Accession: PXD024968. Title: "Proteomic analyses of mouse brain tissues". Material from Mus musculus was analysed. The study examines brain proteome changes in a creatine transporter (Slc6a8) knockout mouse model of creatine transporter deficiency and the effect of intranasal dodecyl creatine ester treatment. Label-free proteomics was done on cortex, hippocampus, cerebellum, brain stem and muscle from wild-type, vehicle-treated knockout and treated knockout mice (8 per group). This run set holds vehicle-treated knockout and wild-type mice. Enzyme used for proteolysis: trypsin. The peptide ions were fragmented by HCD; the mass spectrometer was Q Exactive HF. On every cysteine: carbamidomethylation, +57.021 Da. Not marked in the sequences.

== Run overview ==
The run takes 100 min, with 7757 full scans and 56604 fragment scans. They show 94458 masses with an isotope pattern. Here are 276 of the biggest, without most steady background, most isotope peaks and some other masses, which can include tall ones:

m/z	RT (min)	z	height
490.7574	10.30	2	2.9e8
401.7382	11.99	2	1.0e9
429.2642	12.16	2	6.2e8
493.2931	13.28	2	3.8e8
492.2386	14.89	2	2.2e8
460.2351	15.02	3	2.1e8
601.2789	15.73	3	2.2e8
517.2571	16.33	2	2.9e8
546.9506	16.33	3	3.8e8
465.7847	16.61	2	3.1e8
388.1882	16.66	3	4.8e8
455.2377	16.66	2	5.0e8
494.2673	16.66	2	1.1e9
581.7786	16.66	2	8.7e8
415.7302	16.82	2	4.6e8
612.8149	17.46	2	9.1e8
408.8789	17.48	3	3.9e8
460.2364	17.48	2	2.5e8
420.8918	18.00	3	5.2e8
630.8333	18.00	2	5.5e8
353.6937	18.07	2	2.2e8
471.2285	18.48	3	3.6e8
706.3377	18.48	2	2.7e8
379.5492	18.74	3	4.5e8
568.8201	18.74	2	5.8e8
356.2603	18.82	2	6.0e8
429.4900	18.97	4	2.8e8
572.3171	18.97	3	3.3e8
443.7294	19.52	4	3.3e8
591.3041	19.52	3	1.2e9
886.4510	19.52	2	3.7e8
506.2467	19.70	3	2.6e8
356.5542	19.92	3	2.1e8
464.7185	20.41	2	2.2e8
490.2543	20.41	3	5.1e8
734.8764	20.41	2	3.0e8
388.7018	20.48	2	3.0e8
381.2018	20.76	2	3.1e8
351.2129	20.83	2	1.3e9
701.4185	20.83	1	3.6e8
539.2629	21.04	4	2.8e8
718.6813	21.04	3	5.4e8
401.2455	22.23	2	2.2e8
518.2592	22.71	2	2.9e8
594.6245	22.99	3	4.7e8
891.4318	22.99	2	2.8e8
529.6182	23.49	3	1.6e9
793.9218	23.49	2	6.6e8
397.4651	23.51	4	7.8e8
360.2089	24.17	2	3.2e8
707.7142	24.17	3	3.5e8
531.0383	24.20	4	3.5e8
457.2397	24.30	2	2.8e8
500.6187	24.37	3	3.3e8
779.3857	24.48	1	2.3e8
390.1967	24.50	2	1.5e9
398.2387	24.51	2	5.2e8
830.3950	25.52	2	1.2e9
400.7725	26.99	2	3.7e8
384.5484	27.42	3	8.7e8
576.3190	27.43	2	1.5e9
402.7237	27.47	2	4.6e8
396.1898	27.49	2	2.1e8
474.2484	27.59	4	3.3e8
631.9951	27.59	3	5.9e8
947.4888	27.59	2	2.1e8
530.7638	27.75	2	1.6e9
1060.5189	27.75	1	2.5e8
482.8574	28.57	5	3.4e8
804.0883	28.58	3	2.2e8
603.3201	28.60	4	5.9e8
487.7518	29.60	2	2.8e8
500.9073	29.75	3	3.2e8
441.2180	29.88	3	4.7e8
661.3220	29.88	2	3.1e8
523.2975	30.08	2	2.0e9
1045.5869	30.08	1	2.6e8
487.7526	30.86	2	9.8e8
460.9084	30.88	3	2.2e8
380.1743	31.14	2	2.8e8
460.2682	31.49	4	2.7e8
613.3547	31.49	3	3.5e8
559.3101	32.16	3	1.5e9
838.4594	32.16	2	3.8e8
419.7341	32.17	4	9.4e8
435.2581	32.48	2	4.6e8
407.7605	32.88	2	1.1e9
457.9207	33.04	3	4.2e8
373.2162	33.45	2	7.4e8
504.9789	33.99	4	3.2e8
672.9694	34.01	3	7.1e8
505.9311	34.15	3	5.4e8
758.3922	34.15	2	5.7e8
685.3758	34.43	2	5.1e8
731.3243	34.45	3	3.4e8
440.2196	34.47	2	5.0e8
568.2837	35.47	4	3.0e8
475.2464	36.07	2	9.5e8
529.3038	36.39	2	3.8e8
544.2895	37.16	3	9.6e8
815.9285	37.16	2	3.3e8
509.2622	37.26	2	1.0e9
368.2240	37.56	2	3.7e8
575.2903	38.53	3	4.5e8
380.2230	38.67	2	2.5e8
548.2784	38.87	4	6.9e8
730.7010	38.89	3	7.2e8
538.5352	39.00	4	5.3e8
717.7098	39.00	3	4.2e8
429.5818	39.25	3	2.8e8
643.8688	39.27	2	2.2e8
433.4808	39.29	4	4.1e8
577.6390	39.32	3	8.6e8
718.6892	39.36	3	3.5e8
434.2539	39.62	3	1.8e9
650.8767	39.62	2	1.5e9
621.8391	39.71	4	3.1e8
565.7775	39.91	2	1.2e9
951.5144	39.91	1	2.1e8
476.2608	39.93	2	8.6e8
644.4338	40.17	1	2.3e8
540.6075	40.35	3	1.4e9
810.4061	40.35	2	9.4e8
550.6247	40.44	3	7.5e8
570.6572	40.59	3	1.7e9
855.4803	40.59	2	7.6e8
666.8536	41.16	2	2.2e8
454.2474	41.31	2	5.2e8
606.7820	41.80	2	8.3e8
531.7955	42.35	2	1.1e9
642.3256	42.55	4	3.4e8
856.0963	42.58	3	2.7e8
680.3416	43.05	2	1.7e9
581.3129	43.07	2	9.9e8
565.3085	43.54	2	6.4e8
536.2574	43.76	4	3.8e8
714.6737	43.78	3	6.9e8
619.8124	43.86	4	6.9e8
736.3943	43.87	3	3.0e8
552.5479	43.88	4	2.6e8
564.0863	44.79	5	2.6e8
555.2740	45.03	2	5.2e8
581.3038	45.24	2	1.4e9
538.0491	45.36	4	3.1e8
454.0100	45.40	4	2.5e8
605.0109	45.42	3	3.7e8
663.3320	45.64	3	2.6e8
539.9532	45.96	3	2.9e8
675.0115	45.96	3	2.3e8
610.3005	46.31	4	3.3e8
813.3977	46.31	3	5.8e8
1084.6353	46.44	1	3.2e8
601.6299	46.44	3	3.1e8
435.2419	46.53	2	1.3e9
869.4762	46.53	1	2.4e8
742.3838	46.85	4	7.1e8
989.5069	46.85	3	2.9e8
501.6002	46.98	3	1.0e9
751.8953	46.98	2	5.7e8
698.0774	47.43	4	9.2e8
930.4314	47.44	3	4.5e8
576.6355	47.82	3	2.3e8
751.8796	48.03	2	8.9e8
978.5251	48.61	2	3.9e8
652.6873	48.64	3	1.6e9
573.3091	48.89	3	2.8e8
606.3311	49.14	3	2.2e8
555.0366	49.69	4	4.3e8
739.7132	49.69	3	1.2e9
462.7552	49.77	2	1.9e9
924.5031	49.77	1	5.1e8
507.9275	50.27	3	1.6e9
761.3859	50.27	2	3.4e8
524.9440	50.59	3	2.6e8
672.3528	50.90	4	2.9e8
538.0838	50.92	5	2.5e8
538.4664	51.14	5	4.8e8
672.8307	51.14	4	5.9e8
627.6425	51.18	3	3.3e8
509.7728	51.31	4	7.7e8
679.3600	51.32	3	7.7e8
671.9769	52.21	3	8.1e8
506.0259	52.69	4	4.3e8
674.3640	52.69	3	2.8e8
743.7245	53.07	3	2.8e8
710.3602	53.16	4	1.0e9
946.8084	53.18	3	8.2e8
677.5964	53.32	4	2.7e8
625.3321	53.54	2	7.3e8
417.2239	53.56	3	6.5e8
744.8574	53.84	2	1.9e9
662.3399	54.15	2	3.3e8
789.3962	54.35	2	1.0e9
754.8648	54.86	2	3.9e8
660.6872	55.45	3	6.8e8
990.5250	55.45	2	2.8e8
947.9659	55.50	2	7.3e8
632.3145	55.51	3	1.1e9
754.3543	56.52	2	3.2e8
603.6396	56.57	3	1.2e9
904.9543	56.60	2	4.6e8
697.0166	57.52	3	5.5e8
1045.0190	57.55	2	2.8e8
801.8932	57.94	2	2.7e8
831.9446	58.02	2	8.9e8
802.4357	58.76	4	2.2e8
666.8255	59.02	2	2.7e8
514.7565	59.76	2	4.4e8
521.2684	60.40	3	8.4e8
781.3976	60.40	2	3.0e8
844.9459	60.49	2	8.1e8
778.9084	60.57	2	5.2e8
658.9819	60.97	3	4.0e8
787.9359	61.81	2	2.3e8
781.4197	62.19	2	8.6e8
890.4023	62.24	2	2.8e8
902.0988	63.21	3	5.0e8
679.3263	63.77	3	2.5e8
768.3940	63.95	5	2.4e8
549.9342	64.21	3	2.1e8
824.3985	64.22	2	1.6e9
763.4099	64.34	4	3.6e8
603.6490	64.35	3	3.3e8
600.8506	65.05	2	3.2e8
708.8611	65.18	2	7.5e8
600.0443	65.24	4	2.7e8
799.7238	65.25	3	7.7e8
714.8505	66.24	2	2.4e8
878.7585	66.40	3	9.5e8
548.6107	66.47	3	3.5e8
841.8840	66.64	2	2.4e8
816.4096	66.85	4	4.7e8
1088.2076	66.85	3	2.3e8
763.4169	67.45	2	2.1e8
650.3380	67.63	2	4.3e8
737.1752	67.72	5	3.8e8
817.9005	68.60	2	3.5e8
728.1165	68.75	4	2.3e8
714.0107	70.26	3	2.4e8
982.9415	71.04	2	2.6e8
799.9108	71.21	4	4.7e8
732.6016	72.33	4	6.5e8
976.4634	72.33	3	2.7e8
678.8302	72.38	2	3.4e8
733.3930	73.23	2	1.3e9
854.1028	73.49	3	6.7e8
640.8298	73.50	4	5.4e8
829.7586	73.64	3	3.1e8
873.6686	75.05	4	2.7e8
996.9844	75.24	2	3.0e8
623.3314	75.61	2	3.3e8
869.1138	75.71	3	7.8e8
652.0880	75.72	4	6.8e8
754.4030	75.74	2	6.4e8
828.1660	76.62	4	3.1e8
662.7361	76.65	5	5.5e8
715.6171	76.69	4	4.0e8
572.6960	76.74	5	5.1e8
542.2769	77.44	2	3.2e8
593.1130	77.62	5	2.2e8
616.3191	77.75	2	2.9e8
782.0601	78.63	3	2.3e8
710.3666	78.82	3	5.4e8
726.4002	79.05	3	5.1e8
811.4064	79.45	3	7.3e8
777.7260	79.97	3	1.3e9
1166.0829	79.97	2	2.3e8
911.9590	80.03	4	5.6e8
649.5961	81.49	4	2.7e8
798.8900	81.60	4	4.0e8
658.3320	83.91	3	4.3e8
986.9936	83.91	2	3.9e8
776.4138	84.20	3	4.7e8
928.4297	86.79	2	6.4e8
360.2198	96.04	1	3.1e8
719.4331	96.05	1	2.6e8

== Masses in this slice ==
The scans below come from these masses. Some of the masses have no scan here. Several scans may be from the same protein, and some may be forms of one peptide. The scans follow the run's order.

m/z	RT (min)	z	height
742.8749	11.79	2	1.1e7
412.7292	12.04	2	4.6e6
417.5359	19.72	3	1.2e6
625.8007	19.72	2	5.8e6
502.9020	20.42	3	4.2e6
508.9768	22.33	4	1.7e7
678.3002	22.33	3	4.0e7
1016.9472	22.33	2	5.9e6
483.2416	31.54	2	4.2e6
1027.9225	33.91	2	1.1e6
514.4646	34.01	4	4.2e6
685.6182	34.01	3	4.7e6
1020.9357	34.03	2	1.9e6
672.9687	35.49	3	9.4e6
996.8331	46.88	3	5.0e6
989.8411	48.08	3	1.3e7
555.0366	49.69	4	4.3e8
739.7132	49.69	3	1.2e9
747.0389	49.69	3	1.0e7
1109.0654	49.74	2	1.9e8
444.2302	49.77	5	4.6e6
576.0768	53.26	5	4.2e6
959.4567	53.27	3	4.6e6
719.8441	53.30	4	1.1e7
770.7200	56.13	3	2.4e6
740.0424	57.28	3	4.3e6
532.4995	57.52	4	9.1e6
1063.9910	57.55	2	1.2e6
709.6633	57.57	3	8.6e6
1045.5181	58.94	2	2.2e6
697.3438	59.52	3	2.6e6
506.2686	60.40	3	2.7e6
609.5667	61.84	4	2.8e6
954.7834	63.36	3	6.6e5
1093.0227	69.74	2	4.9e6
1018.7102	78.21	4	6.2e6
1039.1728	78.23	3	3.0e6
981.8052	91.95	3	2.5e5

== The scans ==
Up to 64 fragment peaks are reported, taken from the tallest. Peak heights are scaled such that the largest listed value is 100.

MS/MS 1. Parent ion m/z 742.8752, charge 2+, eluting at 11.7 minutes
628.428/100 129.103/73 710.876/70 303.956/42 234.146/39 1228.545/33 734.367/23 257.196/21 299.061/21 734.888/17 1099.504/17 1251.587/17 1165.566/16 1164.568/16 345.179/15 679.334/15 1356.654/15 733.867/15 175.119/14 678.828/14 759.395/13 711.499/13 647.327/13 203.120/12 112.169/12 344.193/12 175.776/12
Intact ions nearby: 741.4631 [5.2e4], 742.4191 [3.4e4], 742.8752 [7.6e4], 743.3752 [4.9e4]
Best hit: KKEFEM(ox)SNLQSK (0.90)
Protein: Myosin-4 (Myh4, Q5SX39) (or a close relative)
Annotation:
y1-H2O 129.103
y2 234.146
b2 257.196
y3-H2O 344.193
y3-NH3 345.179
y11²⁺ 678.828
y11²⁺ iso1 679.334
p-CH4SO²⁺ 710.876
p-H2O²⁺ 733.867
p-NH3²⁺ 734.367
y7-CH4SO 759.395
y9 1099.504
y10 1228.545
b10 1251.587
y11 1356.654

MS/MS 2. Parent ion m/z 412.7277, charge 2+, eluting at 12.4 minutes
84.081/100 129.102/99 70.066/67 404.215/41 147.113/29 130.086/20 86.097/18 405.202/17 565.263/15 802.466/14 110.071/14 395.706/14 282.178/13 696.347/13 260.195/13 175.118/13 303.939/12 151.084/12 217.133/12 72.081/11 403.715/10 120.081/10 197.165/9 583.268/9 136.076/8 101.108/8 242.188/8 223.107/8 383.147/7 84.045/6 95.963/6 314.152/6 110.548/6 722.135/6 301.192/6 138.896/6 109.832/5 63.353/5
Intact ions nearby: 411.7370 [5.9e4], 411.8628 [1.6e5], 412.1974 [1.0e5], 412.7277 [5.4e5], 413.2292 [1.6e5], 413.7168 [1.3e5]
Best hit: KLEGDLK with a sodium ion in place of a proton (+21.982 Da); the site is not settled (0.45); KLEGDIK with a sodium ion in place of a proton (+21.982 Da); the site is not settled (0.45)
Mass alone cannot separate the I and L versions.
Protein: Myosin-4 (Myh4, Q5SX39) (or a close relative)
Annotation for the first candidate:
Imm-K-NH3 84.081
Imm-L/I 86.097
a1 101.108
y1-H2O 129.102
y1-NH3 130.086
y1 147.113
b2 242.188
y2 260.195
p-H2O²⁺ 403.715
p-NH3²⁺ 404.215
b5 565.263
y5 583.268
y6 696.347

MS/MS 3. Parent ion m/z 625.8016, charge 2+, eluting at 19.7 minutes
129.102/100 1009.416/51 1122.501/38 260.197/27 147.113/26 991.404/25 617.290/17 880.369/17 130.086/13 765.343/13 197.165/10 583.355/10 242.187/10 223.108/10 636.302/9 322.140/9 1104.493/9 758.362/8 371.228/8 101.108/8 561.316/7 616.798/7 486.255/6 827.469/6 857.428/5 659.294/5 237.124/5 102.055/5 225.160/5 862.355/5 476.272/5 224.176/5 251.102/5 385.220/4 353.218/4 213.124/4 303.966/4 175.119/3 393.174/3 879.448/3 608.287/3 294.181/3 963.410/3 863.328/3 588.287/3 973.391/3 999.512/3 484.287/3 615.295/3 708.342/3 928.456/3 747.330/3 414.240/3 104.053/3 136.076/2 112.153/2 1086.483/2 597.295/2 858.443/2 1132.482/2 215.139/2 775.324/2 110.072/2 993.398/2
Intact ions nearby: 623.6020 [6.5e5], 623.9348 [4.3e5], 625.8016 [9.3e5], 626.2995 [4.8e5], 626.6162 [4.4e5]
Best hit: KLEDECSELK (0.99)
Protein: Myosin-4 (Myh4, Q5SX39) (or a close relative)
Annotation:
a1 101.108
Imm-E 102.055
y1-H2O 129.102
y1-NH3 130.086
y1 147.113
b2-H2O 224.176
b2-NH3 225.160
b2 242.187
y2 260.197
b3-H2O 353.218
b3 371.228
y4 476.272
b4 486.255
b5-H2O 597.295
b5 615.295
p-H2O²⁺ 616.798
p-NH3²⁺ 617.290
y5 636.302
y6-H2O 747.330
y6 765.343
b6 775.324
b7 862.355
y7 880.369
a8 963.410
b8-H2O 973.391
b8 991.404
y8 1009.416
b9-H2O 1086.483
b9 1104.493
y9 1122.501
Likely also present: SYAAVVTNCHK (2+), giving b2 251.102, b3 322.140, b4 393.174, y5 659.294, y6 758.362, y7 857.428

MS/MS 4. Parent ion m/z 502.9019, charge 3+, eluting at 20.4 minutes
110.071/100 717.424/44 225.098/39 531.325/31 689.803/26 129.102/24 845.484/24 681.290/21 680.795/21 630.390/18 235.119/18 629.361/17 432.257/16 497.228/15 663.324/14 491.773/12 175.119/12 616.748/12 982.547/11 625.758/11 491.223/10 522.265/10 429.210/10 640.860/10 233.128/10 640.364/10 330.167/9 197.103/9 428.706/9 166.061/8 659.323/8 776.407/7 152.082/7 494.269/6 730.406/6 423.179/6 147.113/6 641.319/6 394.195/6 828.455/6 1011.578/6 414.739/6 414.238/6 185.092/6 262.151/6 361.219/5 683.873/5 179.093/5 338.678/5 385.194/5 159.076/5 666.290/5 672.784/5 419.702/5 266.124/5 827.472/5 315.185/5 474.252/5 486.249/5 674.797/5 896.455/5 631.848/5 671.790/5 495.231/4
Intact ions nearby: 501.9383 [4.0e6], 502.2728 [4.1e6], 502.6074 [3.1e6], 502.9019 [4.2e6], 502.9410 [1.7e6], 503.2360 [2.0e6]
Best hit: unassigned

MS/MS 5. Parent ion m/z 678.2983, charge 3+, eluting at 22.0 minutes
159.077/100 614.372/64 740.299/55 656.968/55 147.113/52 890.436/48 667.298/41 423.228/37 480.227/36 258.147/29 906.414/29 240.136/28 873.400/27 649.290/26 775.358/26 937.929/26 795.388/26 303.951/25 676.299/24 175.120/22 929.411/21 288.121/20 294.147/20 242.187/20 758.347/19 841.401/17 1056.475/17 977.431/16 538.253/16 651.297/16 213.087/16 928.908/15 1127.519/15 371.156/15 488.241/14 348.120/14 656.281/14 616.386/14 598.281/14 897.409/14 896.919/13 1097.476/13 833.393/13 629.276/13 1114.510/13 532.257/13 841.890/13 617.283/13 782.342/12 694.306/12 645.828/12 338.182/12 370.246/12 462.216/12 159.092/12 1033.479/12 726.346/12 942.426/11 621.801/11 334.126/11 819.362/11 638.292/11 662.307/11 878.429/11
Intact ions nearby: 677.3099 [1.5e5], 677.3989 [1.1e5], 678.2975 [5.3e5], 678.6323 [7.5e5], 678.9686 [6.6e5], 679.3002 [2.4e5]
Best hit: SAETEKEMANM(ox)KEDFEK (0.99)
Protein: Myosin-4 (Myh4, Q5SX39)
Annotation:
y1 147.113
b2 159.077
y2-H2O 258.147
b3 288.121
b4-H2O 371.156
y3 423.228
ETEK internal 488.241
y4 538.253
b6-NH3 629.276
y5-H2O 649.290
p-CH4SO³⁺ 656.968
y11-CH4SO²⁺ 662.307
y5 667.298
y11²⁺ 694.306
y12-CH4SO²⁺ 726.346
y12²⁺ 758.347
b7 775.358
y6 795.388
y14-CH4SO²⁺ 841.401
y14²⁺ 873.400
y7-CH4SO 878.429
y15-H2O²⁺ 928.908
y15-NH3²⁺ 929.411
y15²⁺ 937.929
y7 942.426
b9 977.431
y8 1056.475
y9 1127.519

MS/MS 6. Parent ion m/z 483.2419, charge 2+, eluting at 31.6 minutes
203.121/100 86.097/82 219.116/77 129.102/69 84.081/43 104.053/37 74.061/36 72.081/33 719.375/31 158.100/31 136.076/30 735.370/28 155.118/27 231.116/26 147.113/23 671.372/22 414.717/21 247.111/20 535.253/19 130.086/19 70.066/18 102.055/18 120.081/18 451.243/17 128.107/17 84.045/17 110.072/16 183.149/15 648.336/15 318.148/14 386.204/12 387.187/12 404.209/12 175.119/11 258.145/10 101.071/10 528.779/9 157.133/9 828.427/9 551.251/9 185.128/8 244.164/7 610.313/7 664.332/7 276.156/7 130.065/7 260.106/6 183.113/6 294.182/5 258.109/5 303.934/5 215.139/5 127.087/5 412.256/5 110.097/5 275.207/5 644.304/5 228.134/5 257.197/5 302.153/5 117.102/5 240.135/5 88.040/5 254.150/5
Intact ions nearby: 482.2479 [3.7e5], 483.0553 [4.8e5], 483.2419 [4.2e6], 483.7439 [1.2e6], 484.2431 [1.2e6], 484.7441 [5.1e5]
Best hit: M(ox)VALMQEK (0.85); MVALM(ox)QEK (0.15)
The site of the modification is ambiguous.
Protein: Myosin-4 (Myh4, Q5SX39) (or a close relative)
Annotation for the first candidate:
Imm-V 72.081
Imm-E-H2O 84.045
Imm-K-NH3 84.081
Imm-L/I 86.097
Imm-Q 101.071
Imm-E 102.055
Imm-M 104.053
y1-H2O 129.102
y1-NH3 130.086
y1 147.113
b2-CH4SO 183.113
a2 219.116
b2 247.111
b3-CH4SO 254.150
y2-H2O 258.145
y2 276.156
b3 318.148
y3-H2O 386.204
y3-NH3 387.187
y3 404.209
p-CH4SO²⁺ 451.243
y4 535.253
y5 648.336
y6 719.375

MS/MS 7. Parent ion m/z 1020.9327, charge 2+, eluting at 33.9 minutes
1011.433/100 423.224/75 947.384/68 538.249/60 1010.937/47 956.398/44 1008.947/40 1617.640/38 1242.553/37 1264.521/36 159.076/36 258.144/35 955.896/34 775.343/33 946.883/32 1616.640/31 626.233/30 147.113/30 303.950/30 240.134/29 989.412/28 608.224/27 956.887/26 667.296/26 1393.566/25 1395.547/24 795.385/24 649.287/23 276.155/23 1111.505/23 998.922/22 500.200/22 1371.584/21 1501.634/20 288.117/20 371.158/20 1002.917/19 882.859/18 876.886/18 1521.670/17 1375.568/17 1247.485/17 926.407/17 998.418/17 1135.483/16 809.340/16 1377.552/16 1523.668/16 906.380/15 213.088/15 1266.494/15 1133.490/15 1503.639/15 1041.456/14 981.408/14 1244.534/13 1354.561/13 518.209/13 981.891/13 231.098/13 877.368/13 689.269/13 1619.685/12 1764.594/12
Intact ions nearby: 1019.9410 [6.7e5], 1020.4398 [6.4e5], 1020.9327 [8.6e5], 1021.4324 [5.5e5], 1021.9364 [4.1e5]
Best hit: unidentified

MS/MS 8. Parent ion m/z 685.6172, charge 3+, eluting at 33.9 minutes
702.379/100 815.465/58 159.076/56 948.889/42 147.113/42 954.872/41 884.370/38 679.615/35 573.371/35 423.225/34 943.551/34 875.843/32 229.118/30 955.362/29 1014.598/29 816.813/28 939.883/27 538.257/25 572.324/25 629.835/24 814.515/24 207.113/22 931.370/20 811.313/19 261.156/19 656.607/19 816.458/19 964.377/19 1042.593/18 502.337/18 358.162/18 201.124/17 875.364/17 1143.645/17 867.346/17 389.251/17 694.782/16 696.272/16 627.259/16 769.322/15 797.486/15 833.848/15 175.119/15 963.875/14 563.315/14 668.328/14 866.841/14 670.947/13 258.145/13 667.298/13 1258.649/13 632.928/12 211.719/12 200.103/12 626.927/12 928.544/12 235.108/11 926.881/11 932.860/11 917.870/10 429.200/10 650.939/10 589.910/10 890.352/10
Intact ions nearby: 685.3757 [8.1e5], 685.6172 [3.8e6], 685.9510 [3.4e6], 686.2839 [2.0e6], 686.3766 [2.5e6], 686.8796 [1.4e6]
Against scan 5, the neutral mass is about 21.96 Da heavier. Shared peaks include that scan's b2, y1, y3, y4 and y5. Moved by the same mass, divided by the ion's charge: that scan's y12²⁺ to 769.322, y14²⁺ to 884.370, y15²⁺ to 948.889.
Best hit: SAETEKEMANMKEDFEK, carrying a calcium ion in place of two protons (+37.947 Da) at an undetermined site (0.90)
Protein: Myosin-4 (Myh4, Q5SX39)
Annotation:
y1 147.113
b2 159.076
y2-H2O 258.145
y3 423.225
y4 538.257
y15³⁺ 632.928
y16³⁺ 656.607
y5 667.298
p-H2O³⁺ 679.615
b12²⁺ 694.782
y11-H2O²⁺ 696.272
y12²⁺ 769.322
b14²⁺ 816.813
y13²⁺ 833.848
y14-H2O²⁺ 875.364
y14²⁺ 884.370
b15²⁺ 890.352
y15-H2O²⁺ 939.883
y15²⁺ 948.889
b16²⁺ 954.872

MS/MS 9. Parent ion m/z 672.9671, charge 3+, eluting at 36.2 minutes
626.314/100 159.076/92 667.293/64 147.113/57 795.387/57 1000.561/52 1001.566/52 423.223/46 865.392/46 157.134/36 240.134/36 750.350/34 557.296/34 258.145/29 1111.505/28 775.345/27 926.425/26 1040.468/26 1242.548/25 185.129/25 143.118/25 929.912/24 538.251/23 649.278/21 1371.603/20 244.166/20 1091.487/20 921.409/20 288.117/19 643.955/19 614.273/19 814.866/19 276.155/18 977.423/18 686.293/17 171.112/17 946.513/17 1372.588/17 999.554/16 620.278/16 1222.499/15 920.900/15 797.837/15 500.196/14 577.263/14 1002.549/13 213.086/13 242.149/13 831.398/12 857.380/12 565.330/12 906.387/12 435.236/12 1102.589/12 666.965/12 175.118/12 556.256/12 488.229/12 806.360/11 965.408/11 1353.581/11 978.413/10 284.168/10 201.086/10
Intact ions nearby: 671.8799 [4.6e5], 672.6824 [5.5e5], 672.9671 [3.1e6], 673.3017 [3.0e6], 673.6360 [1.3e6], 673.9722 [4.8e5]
Against scan 5, the neutral mass is about 15.99 Da lighter. The peaks in common include scan 5's b3, b7, b9, y1, y3, y4, y5 and y6. Moved by the same mass, divided by the ion's charge: that scan's y7 to 926.425, y8 to 1040.468, y9 to 1111.505, y11²⁺ to 686.293, y12²⁺ to 750.350.
Best hit: SAETEKEMANMKEDFEK (0.99)
Protein: Myosin-4 (Myh4, Q5SX39)
Annotation:
y1 147.113
b2 159.076
AE internal 201.086
y2-H2O 258.145
y2 276.155
b3 288.117
y3 423.223
b5-H2O 500.196
y4 538.251
y9²⁺ 556.256
y14³⁺ 577.263
y15³⁺ 620.278
y16³⁺ 643.955
y5-H2O 649.278
p-H2O³⁺ 666.965
y5 667.293
y11²⁺ 686.293
y12²⁺ 750.350
b7 775.345
y6 795.387
b14²⁺ 797.837
y13-NH3²⁺ 806.360
y13²⁺ 814.866
y14²⁺ 865.392
b8 906.387
y15-H2O²⁺ 920.900
y15-NH3²⁺ 921.409
y7 926.425
y15²⁺ 929.912
b9 977.423
y8 1040.468
y9 1111.505
b11 1222.499
y10 1242.548
y11-H2O 1353.581
y11 1371.603

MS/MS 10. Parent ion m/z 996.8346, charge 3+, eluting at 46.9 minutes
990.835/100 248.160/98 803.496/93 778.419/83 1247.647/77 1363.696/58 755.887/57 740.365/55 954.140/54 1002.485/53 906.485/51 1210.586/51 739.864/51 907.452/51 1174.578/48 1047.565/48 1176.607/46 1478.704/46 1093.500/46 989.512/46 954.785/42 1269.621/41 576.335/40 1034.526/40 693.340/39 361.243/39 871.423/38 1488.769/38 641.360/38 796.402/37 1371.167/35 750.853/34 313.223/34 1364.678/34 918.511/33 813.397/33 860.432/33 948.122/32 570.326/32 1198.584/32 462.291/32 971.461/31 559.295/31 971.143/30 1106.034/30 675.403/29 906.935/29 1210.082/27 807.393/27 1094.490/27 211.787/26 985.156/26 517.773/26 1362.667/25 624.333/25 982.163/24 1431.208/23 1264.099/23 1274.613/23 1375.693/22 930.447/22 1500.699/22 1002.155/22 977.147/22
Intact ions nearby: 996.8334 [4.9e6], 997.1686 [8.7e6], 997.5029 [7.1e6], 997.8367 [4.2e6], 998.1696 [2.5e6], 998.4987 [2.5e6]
Best hit: no confident match

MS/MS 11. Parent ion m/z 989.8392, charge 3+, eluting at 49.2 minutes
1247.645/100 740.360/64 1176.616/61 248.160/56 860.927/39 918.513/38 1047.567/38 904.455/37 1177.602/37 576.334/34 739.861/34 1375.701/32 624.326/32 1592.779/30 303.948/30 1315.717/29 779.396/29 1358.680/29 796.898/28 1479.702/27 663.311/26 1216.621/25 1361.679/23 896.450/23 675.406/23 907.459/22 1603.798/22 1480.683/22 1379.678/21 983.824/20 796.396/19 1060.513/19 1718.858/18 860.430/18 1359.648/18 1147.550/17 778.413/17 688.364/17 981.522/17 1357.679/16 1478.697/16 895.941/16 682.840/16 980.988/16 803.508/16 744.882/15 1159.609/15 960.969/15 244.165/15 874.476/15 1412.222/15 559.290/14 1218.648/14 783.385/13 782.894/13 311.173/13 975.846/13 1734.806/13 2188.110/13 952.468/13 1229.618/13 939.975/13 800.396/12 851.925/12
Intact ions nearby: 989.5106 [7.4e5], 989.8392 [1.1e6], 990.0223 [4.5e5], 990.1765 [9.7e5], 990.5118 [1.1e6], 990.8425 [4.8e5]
Best hit: KALQ(deam)EAHQQTLDDLQAEEDKVNTLTK (0.45); KALQEAHQ(deam)QTLDDLQAEEDKVNTLTK (0.45)
The site of the modification is ambiguous.
Protein: Myosin-4 (Myh4, Q5SX39) (or a close relative)
Annotation for the first candidate:
y2 248.160
y5 576.334
y11²⁺ 624.326
y6 675.406
b12²⁺ 682.840
y12²⁺ 688.364
b13²⁺ 740.360
b7 779.396
b14²⁺ 796.898
y7 803.508
b15-H2O²⁺ 851.925
b15²⁺ 860.927
b16²⁺ 896.450
b8 907.459
y8 918.513
b17-NH3²⁺ 952.468
b17²⁺ 960.969
p-H2O³⁺ 983.824
y9 1047.567
y10 1176.616
y11-H2O 1229.618
y11 1247.645
y12-H2O 1357.679
y12-NH3 1358.680
y12 1375.701
b13 1479.702
b14 1592.779
y14 1603.798
y15 1718.858

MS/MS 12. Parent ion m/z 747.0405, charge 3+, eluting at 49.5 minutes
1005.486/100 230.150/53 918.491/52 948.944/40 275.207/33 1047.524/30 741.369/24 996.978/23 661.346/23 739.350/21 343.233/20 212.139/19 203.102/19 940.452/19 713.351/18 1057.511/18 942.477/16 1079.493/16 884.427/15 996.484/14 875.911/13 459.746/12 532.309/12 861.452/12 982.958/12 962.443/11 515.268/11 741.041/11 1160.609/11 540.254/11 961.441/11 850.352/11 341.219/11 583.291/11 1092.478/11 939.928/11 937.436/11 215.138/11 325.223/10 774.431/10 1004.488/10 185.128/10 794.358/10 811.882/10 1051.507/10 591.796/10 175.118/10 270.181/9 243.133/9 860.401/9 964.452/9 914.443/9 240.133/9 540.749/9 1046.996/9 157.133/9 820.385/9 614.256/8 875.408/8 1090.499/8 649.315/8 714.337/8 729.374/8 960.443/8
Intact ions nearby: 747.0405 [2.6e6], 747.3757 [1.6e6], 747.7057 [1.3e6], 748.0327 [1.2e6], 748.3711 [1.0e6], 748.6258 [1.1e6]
Best hit: TKLEQQVDDLEGSLEQEKK with a sodium ion in place of a proton (+21.982 Da); the site is not settled (0.90)
Protein: Myosin-4 (Myh4, Q5SX39) (or a close relative)
Annotation:
b2-H2O 212.139
LE-CO internal 215.138
b2 230.150
LE internal 243.133
y2 275.207
b3-H2O 325.223
b3 343.233
y8²⁺ 459.746
y9-H2O²⁺ 515.268
y4 532.309
b9²⁺ 540.254
y11²⁺ 649.315
y5 661.346
p-H2O³⁺ 741.041
p-NH3³⁺ 741.369
y6 774.431
y14-NH3²⁺ 811.882
y14²⁺ 820.385
y7 861.452
y15-H2O²⁺ 875.408
y15-NH3²⁺ 875.911
y15²⁺ 884.427
y8 918.491
y16-H2O²⁺ 939.928
b8 942.477
y16²⁺ 948.944
b17²⁺ 982.958
y17-H2O²⁺ 996.484
y17-NH3²⁺ 996.978
y17²⁺ 1005.486
b18²⁺ 1046.996
y9 1047.524
a9 1051.507
b9 1079.493
y10 1160.609

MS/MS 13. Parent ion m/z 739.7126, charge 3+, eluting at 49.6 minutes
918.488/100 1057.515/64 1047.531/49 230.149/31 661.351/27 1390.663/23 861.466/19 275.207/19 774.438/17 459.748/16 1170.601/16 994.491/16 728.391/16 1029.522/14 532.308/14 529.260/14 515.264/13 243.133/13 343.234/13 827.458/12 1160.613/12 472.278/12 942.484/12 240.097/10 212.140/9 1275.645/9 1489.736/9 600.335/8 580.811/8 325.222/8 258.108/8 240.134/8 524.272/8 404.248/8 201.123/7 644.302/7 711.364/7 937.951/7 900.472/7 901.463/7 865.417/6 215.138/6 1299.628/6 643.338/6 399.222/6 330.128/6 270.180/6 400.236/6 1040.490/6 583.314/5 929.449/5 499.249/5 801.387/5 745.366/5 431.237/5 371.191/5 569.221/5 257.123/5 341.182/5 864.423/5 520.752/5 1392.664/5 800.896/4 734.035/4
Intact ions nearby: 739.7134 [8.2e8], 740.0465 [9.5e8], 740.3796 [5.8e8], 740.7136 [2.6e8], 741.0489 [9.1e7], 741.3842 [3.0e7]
Against scan 12, the neutral mass is about 21.98 Da lighter. Shared peaks include scan 12's y4, y5, y6, y7, y8, y8²⁺, y9 and y10. Moved by the same mass, divided by the ion's charge: that scan's b9 to 1057.515, b9²⁺ to 529.260, y16²⁺ to 937.951, y17²⁺ to 994.491.
Best hit: TKLEQQVDDLEGSLEQEKK (0.99)
Protein: Myosin-4 (Myh4, Q5SX39) (or a close relative)
Annotation:
SL internal 201.123
b2-H2O 212.140
LE-CO internal 215.138
b2 230.149
EQ-H2O internal 240.097
LE internal 243.133
QQ internal 257.123
EQ internal 258.108
y2 275.207
b3-H2O 325.222
VDD internal 330.128
b3 343.234
LEQ internal 371.191
y3 404.248
y7²⁺ 431.237
y8²⁺ 459.748
b4 472.278
LEQQ internal 499.249
y9-H2O²⁺ 515.264
b9-NH3²⁺ 520.752
y9²⁺ 524.272
b9²⁺ 529.260
y4 532.308
y10²⁺ 580.811
b5-NH3 583.314
b5 600.335
y5-H2O 643.338
y5 661.351
b6-NH3 711.364
b6 728.391
p-NH3³⁺ 734.035
y13²⁺ 745.366
y6 774.438
b7 827.458
y7 861.466
y15-H2O²⁺ 864.423
y8-H2O 900.472
y8-NH3 901.463
y8 918.488
y16²⁺ 937.951
b8 942.484
y17²⁺ 994.491
y9-H2O 1029.522
b9-NH3 1040.490
y9 1047.531
b9 1057.515
y10 1160.613
b10 1170.601
y11 1275.645
y12 1390.663
y13 1489.736

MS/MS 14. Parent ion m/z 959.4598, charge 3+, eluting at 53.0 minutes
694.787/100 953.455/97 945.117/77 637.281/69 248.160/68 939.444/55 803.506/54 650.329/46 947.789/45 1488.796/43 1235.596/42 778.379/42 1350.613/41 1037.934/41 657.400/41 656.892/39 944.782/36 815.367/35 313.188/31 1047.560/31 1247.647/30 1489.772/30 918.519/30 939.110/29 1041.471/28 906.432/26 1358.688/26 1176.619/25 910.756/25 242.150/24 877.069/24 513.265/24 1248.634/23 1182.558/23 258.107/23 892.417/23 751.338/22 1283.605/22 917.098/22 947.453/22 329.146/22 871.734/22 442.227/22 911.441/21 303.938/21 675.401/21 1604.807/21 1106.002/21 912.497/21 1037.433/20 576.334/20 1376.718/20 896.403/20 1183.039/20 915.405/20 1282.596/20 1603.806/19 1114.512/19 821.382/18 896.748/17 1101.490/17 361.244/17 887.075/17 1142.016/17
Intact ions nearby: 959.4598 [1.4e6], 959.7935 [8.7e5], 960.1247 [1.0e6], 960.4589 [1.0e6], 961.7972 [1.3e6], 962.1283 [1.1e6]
Best hit: ALQEAHQQTLDDLQAEEDKVNTLTK + a potassium ion in place of a proton (+37.956 Da) (site open) (0.90)
Protein: Myosin-4 (Myh4, Q5SX39) (or a close relative)
Annotation:
LQ internal 242.150
y2 248.160
QE internal 258.107
b3 313.188
QEA internal 329.146
y3 361.244
b4 442.227
b5 513.265
y5 576.334
b11²⁺ 637.281
b6 650.329
y6-H2O 657.400
y6 675.401
b12²⁺ 694.787
b13²⁺ 751.338
b7 778.379
y7 803.506
b14²⁺ 815.367
b8 906.432
b16²⁺ 915.405
y8 918.519
p-H2O³⁺ 953.455
b18²⁺ 1037.433
b18²⁺ iso1 1037.934
y18-NH3²⁺ 1041.471
y9 1047.560
b19²⁺ 1101.490
b20-H2O²⁺ 1142.016
y10 1176.619
y20²⁺ 1182.558
y11 1247.647
y22²⁺ 1282.596
y12-NH3 1358.688
y13 1488.796
y14 1603.806
y14 iso1 1604.807

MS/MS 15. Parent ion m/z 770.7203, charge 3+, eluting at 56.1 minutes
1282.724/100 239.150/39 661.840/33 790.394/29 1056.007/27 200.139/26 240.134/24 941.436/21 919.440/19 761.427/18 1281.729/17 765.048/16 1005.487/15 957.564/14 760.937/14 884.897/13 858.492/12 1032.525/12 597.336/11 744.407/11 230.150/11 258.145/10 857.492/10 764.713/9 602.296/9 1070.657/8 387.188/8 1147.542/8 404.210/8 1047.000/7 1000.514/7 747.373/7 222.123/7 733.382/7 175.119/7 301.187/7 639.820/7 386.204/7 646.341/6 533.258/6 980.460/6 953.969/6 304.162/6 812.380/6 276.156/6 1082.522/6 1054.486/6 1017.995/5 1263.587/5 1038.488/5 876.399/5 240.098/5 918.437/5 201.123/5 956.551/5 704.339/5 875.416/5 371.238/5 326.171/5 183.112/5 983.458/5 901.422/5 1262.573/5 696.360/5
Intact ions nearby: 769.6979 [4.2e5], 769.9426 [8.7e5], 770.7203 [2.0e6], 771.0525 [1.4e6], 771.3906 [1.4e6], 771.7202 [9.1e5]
Best hit: none found

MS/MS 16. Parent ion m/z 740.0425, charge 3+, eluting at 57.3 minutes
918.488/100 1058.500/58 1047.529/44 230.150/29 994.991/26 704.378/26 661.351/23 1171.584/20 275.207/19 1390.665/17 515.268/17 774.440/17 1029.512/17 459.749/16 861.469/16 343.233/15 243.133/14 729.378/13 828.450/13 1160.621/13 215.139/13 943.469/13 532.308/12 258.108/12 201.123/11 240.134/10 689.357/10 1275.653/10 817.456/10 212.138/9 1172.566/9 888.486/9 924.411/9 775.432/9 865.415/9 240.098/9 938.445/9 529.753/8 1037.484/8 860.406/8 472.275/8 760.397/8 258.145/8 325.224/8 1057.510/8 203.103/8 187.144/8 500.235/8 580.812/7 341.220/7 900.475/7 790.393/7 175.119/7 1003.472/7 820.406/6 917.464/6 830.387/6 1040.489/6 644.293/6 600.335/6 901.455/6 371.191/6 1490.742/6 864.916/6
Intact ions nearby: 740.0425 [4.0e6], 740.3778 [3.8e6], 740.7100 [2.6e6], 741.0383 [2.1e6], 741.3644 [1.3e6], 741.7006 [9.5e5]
Against scan 13, the neutral mass is about 0.99 Da heavier. The peaks in common include that scan's y7, y8, y8²⁺, y9, y10, y10²⁺, y11 and y12. Shifted by that mass, divided by the ion's charge: scan 13's b6 to 729.378, b7 to 828.450, b8 to 943.469, b9 to 1058.500, b9²⁺ to 529.753.
Best hit: TKLEQQ(deam)VDDLEGSLEQEKK (0.90); TKLEQ(deam)QVDDLEGSLEQEKK (0.05)
The site of the modification is ambiguous.
Protein: Myosin-4 (Myh4, Q5SX39) (or a close relative)
Annotation for the first candidate:
SL internal 201.123
b2-H2O 212.138
LE-CO internal 215.139
b2 230.150
EQ-H2O internal 240.098
LE internal 243.133
EQ internal 258.108
y4-NH3²⁺ 258.145
y2 275.207
b3-H2O 325.224
b3 343.233
LEQ internal 371.191
y8²⁺ 459.749
b4 472.275
LEQQ(deam) internal 500.235
y9-H2O²⁺ 515.268
b9²⁺ 529.753
y4 532.308
y10²⁺ 580.812
b5 600.335
y5 661.351
b6 729.378
y6 774.440
b7 828.450
y7 861.469
y15-H2O²⁺ 864.916
y15-NH3²⁺ 865.415
y8-H2O 900.475
y8-NH3 901.455
y8 918.488
y16²⁺ 938.445
b8 943.469
y17²⁺ 994.991
y9-H2O 1029.512
b9-H2O 1040.489
y9 1047.529
b9 1058.500
y10 1160.621
b10 1171.584
y11 1275.653
y12 1390.665

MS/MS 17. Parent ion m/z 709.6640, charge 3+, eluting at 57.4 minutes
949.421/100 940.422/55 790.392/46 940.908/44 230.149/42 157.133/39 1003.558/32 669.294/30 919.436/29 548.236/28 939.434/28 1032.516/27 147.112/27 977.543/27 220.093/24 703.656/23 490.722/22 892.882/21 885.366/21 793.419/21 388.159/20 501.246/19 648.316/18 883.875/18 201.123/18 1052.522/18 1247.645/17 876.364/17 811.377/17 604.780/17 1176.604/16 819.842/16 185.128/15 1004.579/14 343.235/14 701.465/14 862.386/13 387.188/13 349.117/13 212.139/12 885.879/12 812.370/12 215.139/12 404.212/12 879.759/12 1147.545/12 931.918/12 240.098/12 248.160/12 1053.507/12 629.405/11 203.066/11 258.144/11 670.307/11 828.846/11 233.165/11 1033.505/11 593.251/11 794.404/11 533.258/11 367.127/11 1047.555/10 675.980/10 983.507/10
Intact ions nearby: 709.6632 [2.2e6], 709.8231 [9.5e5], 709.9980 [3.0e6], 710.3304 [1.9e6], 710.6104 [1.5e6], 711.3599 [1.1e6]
Relative to scan 13, this peptide measures about 90.15 Da lighter. Recurring here: scan 13's b2 and b3. Shifted by that mass, divided by the ion's charge: that scan's y16²⁺ to 892.882 (y15²⁺ here), y17²⁺ to 949.421 (y16²⁺ here).
Best hit: TKLEQQVDDLEGSLEQEK, carrying a calcium ion in place of two protons (+37.947 Da) at an undetermined site (0.90)
Protein: Myosin-4 (Myh4, Q5SX39) (or a close relative)
Annotation:
y1 147.112
SL internal 201.123
b2-H2O 212.139
b2 230.149
y2-H2O 258.144
b3 343.235
y3-NH3 387.188
y3 404.212
b8²⁺ 490.722
y4 533.258
b9²⁺ 548.236
b10²⁺ 604.780
b11²⁺ 669.294
y17³⁺ 675.980
p-H2O³⁺ 703.656
y7 790.392
b15²⁺ 862.386
y15-H2O²⁺ 883.875
y15²⁺ 892.882
y8 919.436
y16-H2O²⁺ 940.422
y16-NH3²⁺ 940.908
y16²⁺ 949.421
y9 1032.516
y10 1147.545

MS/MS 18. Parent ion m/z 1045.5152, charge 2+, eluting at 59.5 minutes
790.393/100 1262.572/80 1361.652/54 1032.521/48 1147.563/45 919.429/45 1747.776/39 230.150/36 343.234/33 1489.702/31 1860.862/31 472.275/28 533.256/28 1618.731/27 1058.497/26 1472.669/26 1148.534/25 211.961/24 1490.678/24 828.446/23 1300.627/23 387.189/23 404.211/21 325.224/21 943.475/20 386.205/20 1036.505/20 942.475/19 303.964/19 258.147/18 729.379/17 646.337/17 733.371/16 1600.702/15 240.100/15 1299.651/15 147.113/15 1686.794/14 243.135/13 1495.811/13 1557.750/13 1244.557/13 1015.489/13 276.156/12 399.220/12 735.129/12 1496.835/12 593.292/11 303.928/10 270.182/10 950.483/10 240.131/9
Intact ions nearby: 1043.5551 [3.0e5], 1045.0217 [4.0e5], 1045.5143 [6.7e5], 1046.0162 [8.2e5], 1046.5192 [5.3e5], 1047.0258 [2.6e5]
Compared with scan 16, the neutral mass is about 128.09 Da lighter. Shared peaks include that scan's b2, b3, b4, b6, b7, b8 and b9. Moved by the same mass: that scan's y2 to 147.113 (y1 here), y4 to 404.211 (y3 here), y5 to 533.256 (y4 here), y6 to 646.337 (y5 here), y7 to 733.371 (y6 here).
Best hit: TKLEQ(deam)QVDDLEGSLEQEK (0.65); TKLEQQ(deam)VDDLEGSLEQEK (0.30)
The site of the modification is ambiguous.
Protein: Myosin-4 (Myh4, Q5SX39) (or a close relative)
Annotation for the first candidate:
y1 147.113
b2 230.150
LE internal 243.135
y2-H2O 258.147
y2 276.156
b3-H2O 325.224
b3 343.234
y3-H2O 386.205
y3-NH3 387.189
y3 404.211
b4 472.275
y4 533.256
y5 646.337
b6 729.379
y6 733.371
y7 790.393
b7 828.446
y8 919.429
b8 943.475
y9-NH3 1015.489
y9 1032.521
p-H2O²⁺ 1036.505
b9 1058.497
y10 1147.563
y11-H2O 1244.557
y11 1262.572
b11 1300.627
y12 1361.652
y13-NH3 1472.669
y13 1489.702
b14 1557.750
y14 1618.731
b15 1686.794
y15 1747.776
y16 1860.862

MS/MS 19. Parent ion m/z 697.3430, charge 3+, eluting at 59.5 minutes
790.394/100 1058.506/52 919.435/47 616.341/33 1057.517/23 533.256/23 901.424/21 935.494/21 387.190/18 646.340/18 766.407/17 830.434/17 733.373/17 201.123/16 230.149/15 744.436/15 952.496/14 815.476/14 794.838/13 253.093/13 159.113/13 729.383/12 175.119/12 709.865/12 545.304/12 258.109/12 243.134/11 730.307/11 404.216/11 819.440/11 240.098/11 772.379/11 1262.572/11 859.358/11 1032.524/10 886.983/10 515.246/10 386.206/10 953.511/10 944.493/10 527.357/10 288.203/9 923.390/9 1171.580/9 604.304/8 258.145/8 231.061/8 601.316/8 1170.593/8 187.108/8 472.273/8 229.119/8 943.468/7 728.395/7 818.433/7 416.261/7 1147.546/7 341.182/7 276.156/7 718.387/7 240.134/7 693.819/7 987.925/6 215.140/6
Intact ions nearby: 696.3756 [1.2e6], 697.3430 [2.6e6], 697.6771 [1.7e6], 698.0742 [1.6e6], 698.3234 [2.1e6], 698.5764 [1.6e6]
Relative to scan 16, this peptide measures about 128.10 Da lighter. Recurring here: that scan's b2, b4, b6, b8, b9 and b10. Shifted by that mass: that scan's y4 to 404.216 (y3 here), y5 to 533.256 (y4 here), y6 to 646.340 (y5 here), y7 to 733.373 (y6 here), y8 to 790.394 (y7 here).
Best hit: TKLEQ(deam)QVDDLEGSLEQEK (0.90); TKLEQQ(deam)VDDLEGSLEQEK (0.05)
The site of the modification is ambiguous.
Protein: Myosin-4 (Myh4, Q5SX39) (or a close relative)
Annotation for the first candidate:
SL internal 201.123
LE-CO internal 215.140
DL internal 229.119
b2 230.149
DD internal 231.061
LE internal 243.134
Q(deam)Q internal 258.109
y2-H2O 258.145
y2 276.156
y3-H2O 386.206
y3-NH3 387.190
y3 404.216
b4 472.273
y4-H2O 515.246
y4 533.256
b5 601.316
y5 646.340
b6 729.383
y6 733.373
y7-H2O 772.379
y7 790.394
y8-H2O 901.424
y8 919.435
b8 943.468
y9 1032.524
b9 1058.506
y10 1147.546
b10 1171.580
y11 1262.572

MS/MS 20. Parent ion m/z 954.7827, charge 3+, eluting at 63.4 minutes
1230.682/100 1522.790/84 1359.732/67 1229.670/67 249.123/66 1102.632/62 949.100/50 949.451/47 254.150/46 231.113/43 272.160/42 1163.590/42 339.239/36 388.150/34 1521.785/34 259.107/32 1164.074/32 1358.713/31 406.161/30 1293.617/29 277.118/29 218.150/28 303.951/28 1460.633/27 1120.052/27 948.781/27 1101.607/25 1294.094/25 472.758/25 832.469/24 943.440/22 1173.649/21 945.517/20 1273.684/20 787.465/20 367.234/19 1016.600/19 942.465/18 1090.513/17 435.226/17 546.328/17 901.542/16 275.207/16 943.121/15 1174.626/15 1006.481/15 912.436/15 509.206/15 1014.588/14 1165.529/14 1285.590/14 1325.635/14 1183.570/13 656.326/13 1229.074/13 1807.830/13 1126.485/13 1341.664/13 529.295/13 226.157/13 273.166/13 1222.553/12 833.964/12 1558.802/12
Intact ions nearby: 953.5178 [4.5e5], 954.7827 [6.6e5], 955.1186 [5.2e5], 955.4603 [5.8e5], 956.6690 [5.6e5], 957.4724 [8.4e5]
Best hit: EFEMSNLQSKIEDEQALGMQLQKK plus a calcium ion in place of two protons (+37.947 Da), site not determined (0.40)
Protein: Myosin-4 (Myh4, Q5SX39) (or a close relative), if the peptide is right
Annotation:
a2 249.123
b2-H2O 259.107
y2 275.207
b2 277.118
b3-H2O 388.150
b3 406.161
y7 832.469
y16²⁺ 942.465
p-H2O³⁺ 948.781
p-NH3³⁺ 949.100
y17²⁺ 1006.481
y9 1016.600
y19²⁺ 1120.052
y20²⁺ 1163.590
y21²⁺ 1229.074
y11 1273.684
y22²⁺ 1293.617

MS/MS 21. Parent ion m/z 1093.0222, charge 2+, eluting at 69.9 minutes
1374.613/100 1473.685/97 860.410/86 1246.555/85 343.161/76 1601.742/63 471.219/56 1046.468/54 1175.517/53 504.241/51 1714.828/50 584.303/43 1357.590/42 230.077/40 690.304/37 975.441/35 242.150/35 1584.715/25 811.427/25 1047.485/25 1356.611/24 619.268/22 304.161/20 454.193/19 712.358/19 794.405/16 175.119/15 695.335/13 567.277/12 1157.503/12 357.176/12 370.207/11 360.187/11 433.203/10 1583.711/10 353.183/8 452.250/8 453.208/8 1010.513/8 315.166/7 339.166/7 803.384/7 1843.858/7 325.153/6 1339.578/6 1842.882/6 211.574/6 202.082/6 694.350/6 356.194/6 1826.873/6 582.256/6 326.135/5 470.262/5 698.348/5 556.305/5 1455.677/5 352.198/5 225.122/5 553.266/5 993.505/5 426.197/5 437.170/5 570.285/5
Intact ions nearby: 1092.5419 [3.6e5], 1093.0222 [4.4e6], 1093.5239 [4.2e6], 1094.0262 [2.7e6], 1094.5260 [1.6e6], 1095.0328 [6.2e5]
Best hit: NDLQLQVQAEADGLADAEER (0.99)
Protein: Myosin-4 (Myh4, Q5SX39)
Annotation:
y1 175.119
a2 202.082
b2 230.077
LQ internal 242.150
y2 304.161
a3 315.166
b3-H2O 325.153
b3-NH3 326.135
b3 343.161
QVQ internal 356.194
DLQ internal 357.176
QLQ internal 370.207
y3 433.203
b4-H2O 453.208
b4-NH3 454.193
DLQL internal 470.262
b4 471.219
y4 504.241
a5 556.305
b5-NH3 567.277
b5 584.303
y5 619.268
y6 690.304
b6-H2O 694.350
b6-NH3 695.335
b6 712.358
b7-NH3 794.405
y7 803.384
b7 811.427
y8 860.410
y9 975.441
b9-NH3 993.505
y10 1046.468
y11-H2O 1157.503
y11 1175.517
y12 1246.555
y13-H2O 1356.611
y13-NH3 1357.590
y13 1374.613
y14-H2O 1455.677
y14 1473.685
y15-NH3 1584.715
y15 1601.742
y16 1714.828
y17 1842.882

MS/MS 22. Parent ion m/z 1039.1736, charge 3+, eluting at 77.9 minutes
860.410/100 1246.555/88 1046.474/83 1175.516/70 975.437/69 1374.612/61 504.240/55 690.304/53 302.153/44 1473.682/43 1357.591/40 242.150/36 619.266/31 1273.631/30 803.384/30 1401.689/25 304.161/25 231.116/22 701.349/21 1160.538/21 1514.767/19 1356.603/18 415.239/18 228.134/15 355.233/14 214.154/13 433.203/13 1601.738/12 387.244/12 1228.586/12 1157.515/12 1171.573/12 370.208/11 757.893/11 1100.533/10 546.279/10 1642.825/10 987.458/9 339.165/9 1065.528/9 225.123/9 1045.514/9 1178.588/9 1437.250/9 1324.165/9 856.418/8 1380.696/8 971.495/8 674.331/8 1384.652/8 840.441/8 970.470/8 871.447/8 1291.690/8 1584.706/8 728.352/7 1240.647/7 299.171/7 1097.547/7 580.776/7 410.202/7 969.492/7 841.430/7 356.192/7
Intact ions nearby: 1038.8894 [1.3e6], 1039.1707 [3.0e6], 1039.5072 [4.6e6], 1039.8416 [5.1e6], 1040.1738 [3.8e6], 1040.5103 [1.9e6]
Against scan 21, the neutral mass is about 930.47 Da heavier. Shared peaks include that scan's y8, y9, y10, y11, y12, y13, y14 and y15. Shifted by that mass: that scan's b2 to 1160.538 (b10 here), b3 to 1273.631 (b11 here), b4 to 1401.689 (b12 here), b5 to 1514.767 (b13 here), b6 to 1642.825 (b14 here).
Best hit: MVALMQEKNDLQLQVQAEADGLADAEER (0.99)
Protein: Myosin-4 (Myh4, Q5SX39)
Annotation:
LQ-CO internal 214.154
QV internal 228.134
b2 231.116
LQ internal 242.150
VQA internal 299.171
b3 302.153
y2 304.161
LQL internal 355.233
QVQ internal 356.192
QLQ internal 370.208
a4 387.244
b4 415.239
y3 433.203
y4 504.240
b5 546.279
b10²⁺ 580.776
y5 619.266
b6 674.331
y6 690.304
b12²⁺ 701.349
b13²⁺ 757.893
b7 803.384
y8 860.410
b15²⁺ 871.447
y9 975.437
b9 1045.514
y10 1046.474
y11-H2O 1157.515
b10 1160.538
y11 1175.516
y12 1246.555
b11 1273.631
y13-H2O 1356.603
y13-NH3 1357.591
y13 1374.612
b12-NH3 1384.652
b12 1401.689
y14 1473.682
b13 1514.767
y15-NH3 1584.706
y15 1601.738
b14 1642.825

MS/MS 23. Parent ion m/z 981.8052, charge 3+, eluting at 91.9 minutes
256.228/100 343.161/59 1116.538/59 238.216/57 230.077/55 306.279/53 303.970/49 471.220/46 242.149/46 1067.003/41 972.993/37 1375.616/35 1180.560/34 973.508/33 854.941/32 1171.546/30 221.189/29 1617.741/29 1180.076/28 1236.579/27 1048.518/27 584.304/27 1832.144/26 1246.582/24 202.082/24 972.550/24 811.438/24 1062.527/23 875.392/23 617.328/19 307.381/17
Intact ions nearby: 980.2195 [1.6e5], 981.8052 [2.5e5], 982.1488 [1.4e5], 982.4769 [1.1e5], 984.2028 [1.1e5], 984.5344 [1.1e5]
Compared with scan 21, the neutral mass is about 758.36 Da heavier. The peaks in common include that scan's b2, b3, b4, b5 and b7. Shifted by that mass: that scan's y2 to 1062.527 (y8 here).
Best hit: NDLQLQVQAEADGLADAEERCDQ(deam)LIK (0.75); NDLQLQVQ(deam)AEADGLADAEERCDQLIK (0.05)
The site of the modification is ambiguous.
Protein: Myosin-4 (Myh4, Q5SX39), if the peptide is right
Annotation for the first candidate:
a2 202.082
b2 230.077
GLA internal 242.149
b3 343.161
b4 471.220
b5 584.304
b7 811.438
y8 1062.527
y19²⁺ 1067.003
y20²⁺ 1116.538
y21-H2O²⁺ 1171.546
y21²⁺ 1180.560

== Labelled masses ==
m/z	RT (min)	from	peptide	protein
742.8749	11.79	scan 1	KKEFEM(ox)SNLQSK	Myh4 (or a close relative)
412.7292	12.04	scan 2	KLEGDLK + a sodium ion in place of a proton (+21.982 Da) (site open) (I or L uncertain)	Myh4 (or a close relative)
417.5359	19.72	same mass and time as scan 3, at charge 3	KLEDECSELK	Myh4 (or a close relative)
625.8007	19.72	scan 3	KLEDECSELK	Myh4 (or a close relative)
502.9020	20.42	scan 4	not assigned	-
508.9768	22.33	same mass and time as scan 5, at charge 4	SAETEKEMANM(ox)KEDFEK	Myh4
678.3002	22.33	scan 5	SAETEKEMANM(ox)KEDFEK	Myh4
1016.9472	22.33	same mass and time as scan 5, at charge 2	SAETEKEMANM(ox)KEDFEK	Myh4
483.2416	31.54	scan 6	M(ox)VALMQEK (site uncertain)	Myh4 (or a close relative)
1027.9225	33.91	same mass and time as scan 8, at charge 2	SAETEKEMANMKEDFEK and a calcium ion in place of two protons (+37.947 Da), position not fixed by the fragments	Myh4
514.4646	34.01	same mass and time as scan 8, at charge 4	SAETEKEMANMKEDFEK and a calcium ion in place of two protons (+37.947 Da), position not fixed by the fragments	Myh4
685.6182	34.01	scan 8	SAETEKEMANMKEDFEK with a calcium ion in place of two protons (+37.947 Da); the site is not settled	Myh4
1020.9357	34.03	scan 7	not assigned	-
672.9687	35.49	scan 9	SAETEKEMANMKEDFEK	Myh4
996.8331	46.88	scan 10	not assigned	-
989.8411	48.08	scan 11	KALQ(deam)EAHQQTLDDLQAEEDKVNTLTK (site uncertain)	Myh4 (or a close relative)
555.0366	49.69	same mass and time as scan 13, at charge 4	TKLEQQVDDLEGSLEQEKK	Myh4 (or a close relative)
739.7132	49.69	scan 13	TKLEQQVDDLEGSLEQEKK	Myh4 (or a close relative)
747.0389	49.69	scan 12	TKLEQQVDDLEGSLEQEKK with a sodium ion in place of a proton (+21.982 Da) (unlocalised)	Myh4 (or a close relative)
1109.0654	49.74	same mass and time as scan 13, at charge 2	TKLEQQVDDLEGSLEQEKK	Myh4 (or a close relative)
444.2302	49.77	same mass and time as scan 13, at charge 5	TKLEQQVDDLEGSLEQEKK	Myh4 (or a close relative)
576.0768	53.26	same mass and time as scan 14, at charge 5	ALQEAHQQTLDDLQAEEDKVNTLTK, carrying a potassium ion in place of a proton (+37.956 Da) at an undetermined site	Myh4 (or a close relative)
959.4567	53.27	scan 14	ALQEAHQQTLDDLQAEEDKVNTLTK and a potassium ion in place of a proton (+37.956 Da), position not fixed by the fragments	Myh4 (or a close relative)
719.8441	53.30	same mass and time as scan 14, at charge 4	ALQEAHQQTLDDLQAEEDKVNTLTK with a potassium ion in place of a proton (+37.956 Da); the site is not settled	Myh4 (or a close relative)
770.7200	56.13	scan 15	not assigned	-
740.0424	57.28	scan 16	TKLEQQ(deam)VDDLEGSLEQEKK (site uncertain)	Myh4 (or a close relative)
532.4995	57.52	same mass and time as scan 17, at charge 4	TKLEQQVDDLEGSLEQEK, carrying a calcium ion in place of two protons (+37.947 Da) at an undetermined site	Myh4 (or a close relative)
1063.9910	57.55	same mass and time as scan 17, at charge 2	TKLEQQVDDLEGSLEQEK plus a calcium ion in place of two protons (+37.947 Da), site not determined	Myh4 (or a close relative)
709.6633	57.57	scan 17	TKLEQQVDDLEGSLEQEK + a calcium ion in place of two protons (+37.947 Da) (site open)	Myh4 (or a close relative)
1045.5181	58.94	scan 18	TKLEQ(deam)QVDDLEGSLEQEK (site uncertain)	Myh4 (or a close relative)
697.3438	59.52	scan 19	TKLEQ(deam)QVDDLEGSLEQEK (site uncertain)	Myh4 (or a close relative)
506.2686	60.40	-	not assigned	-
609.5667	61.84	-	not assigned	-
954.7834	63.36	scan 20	EFEMSNLQSKIEDEQALGMQLQKK and a calcium ion in place of two protons (+37.947 Da), position not fixed by the fragments (only a guess)	Myh4 (or a close relative), if the peptide is right
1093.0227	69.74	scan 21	NDLQLQVQAEADGLADAEER	Myh4
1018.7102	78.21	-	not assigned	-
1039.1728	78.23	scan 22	MVALMQEKNDLQLQVQAEADGLADAEER	Myh4
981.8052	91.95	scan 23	NDLQLQVQAEADGLADAEERCDQ(deam)LIK (uncertain)	Myh4, if the peptide is right

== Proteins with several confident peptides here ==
- Scans 1, 2, 3, 5, 6, 8, 9, 11, 12, 13, 14, 16, 17, 18, 19, 21 and 22: 11 peptides of Myosin-4 (Myh4, Q5SX39). These scans cover residues 846-862, 881-908, 946-955, 1001-1026, 1029-1047, 1058-1064 and 1086-1097 of its 1939 residues. 8 of the peptides could also come from a close relative. Scans 20 and 23 may belong here too.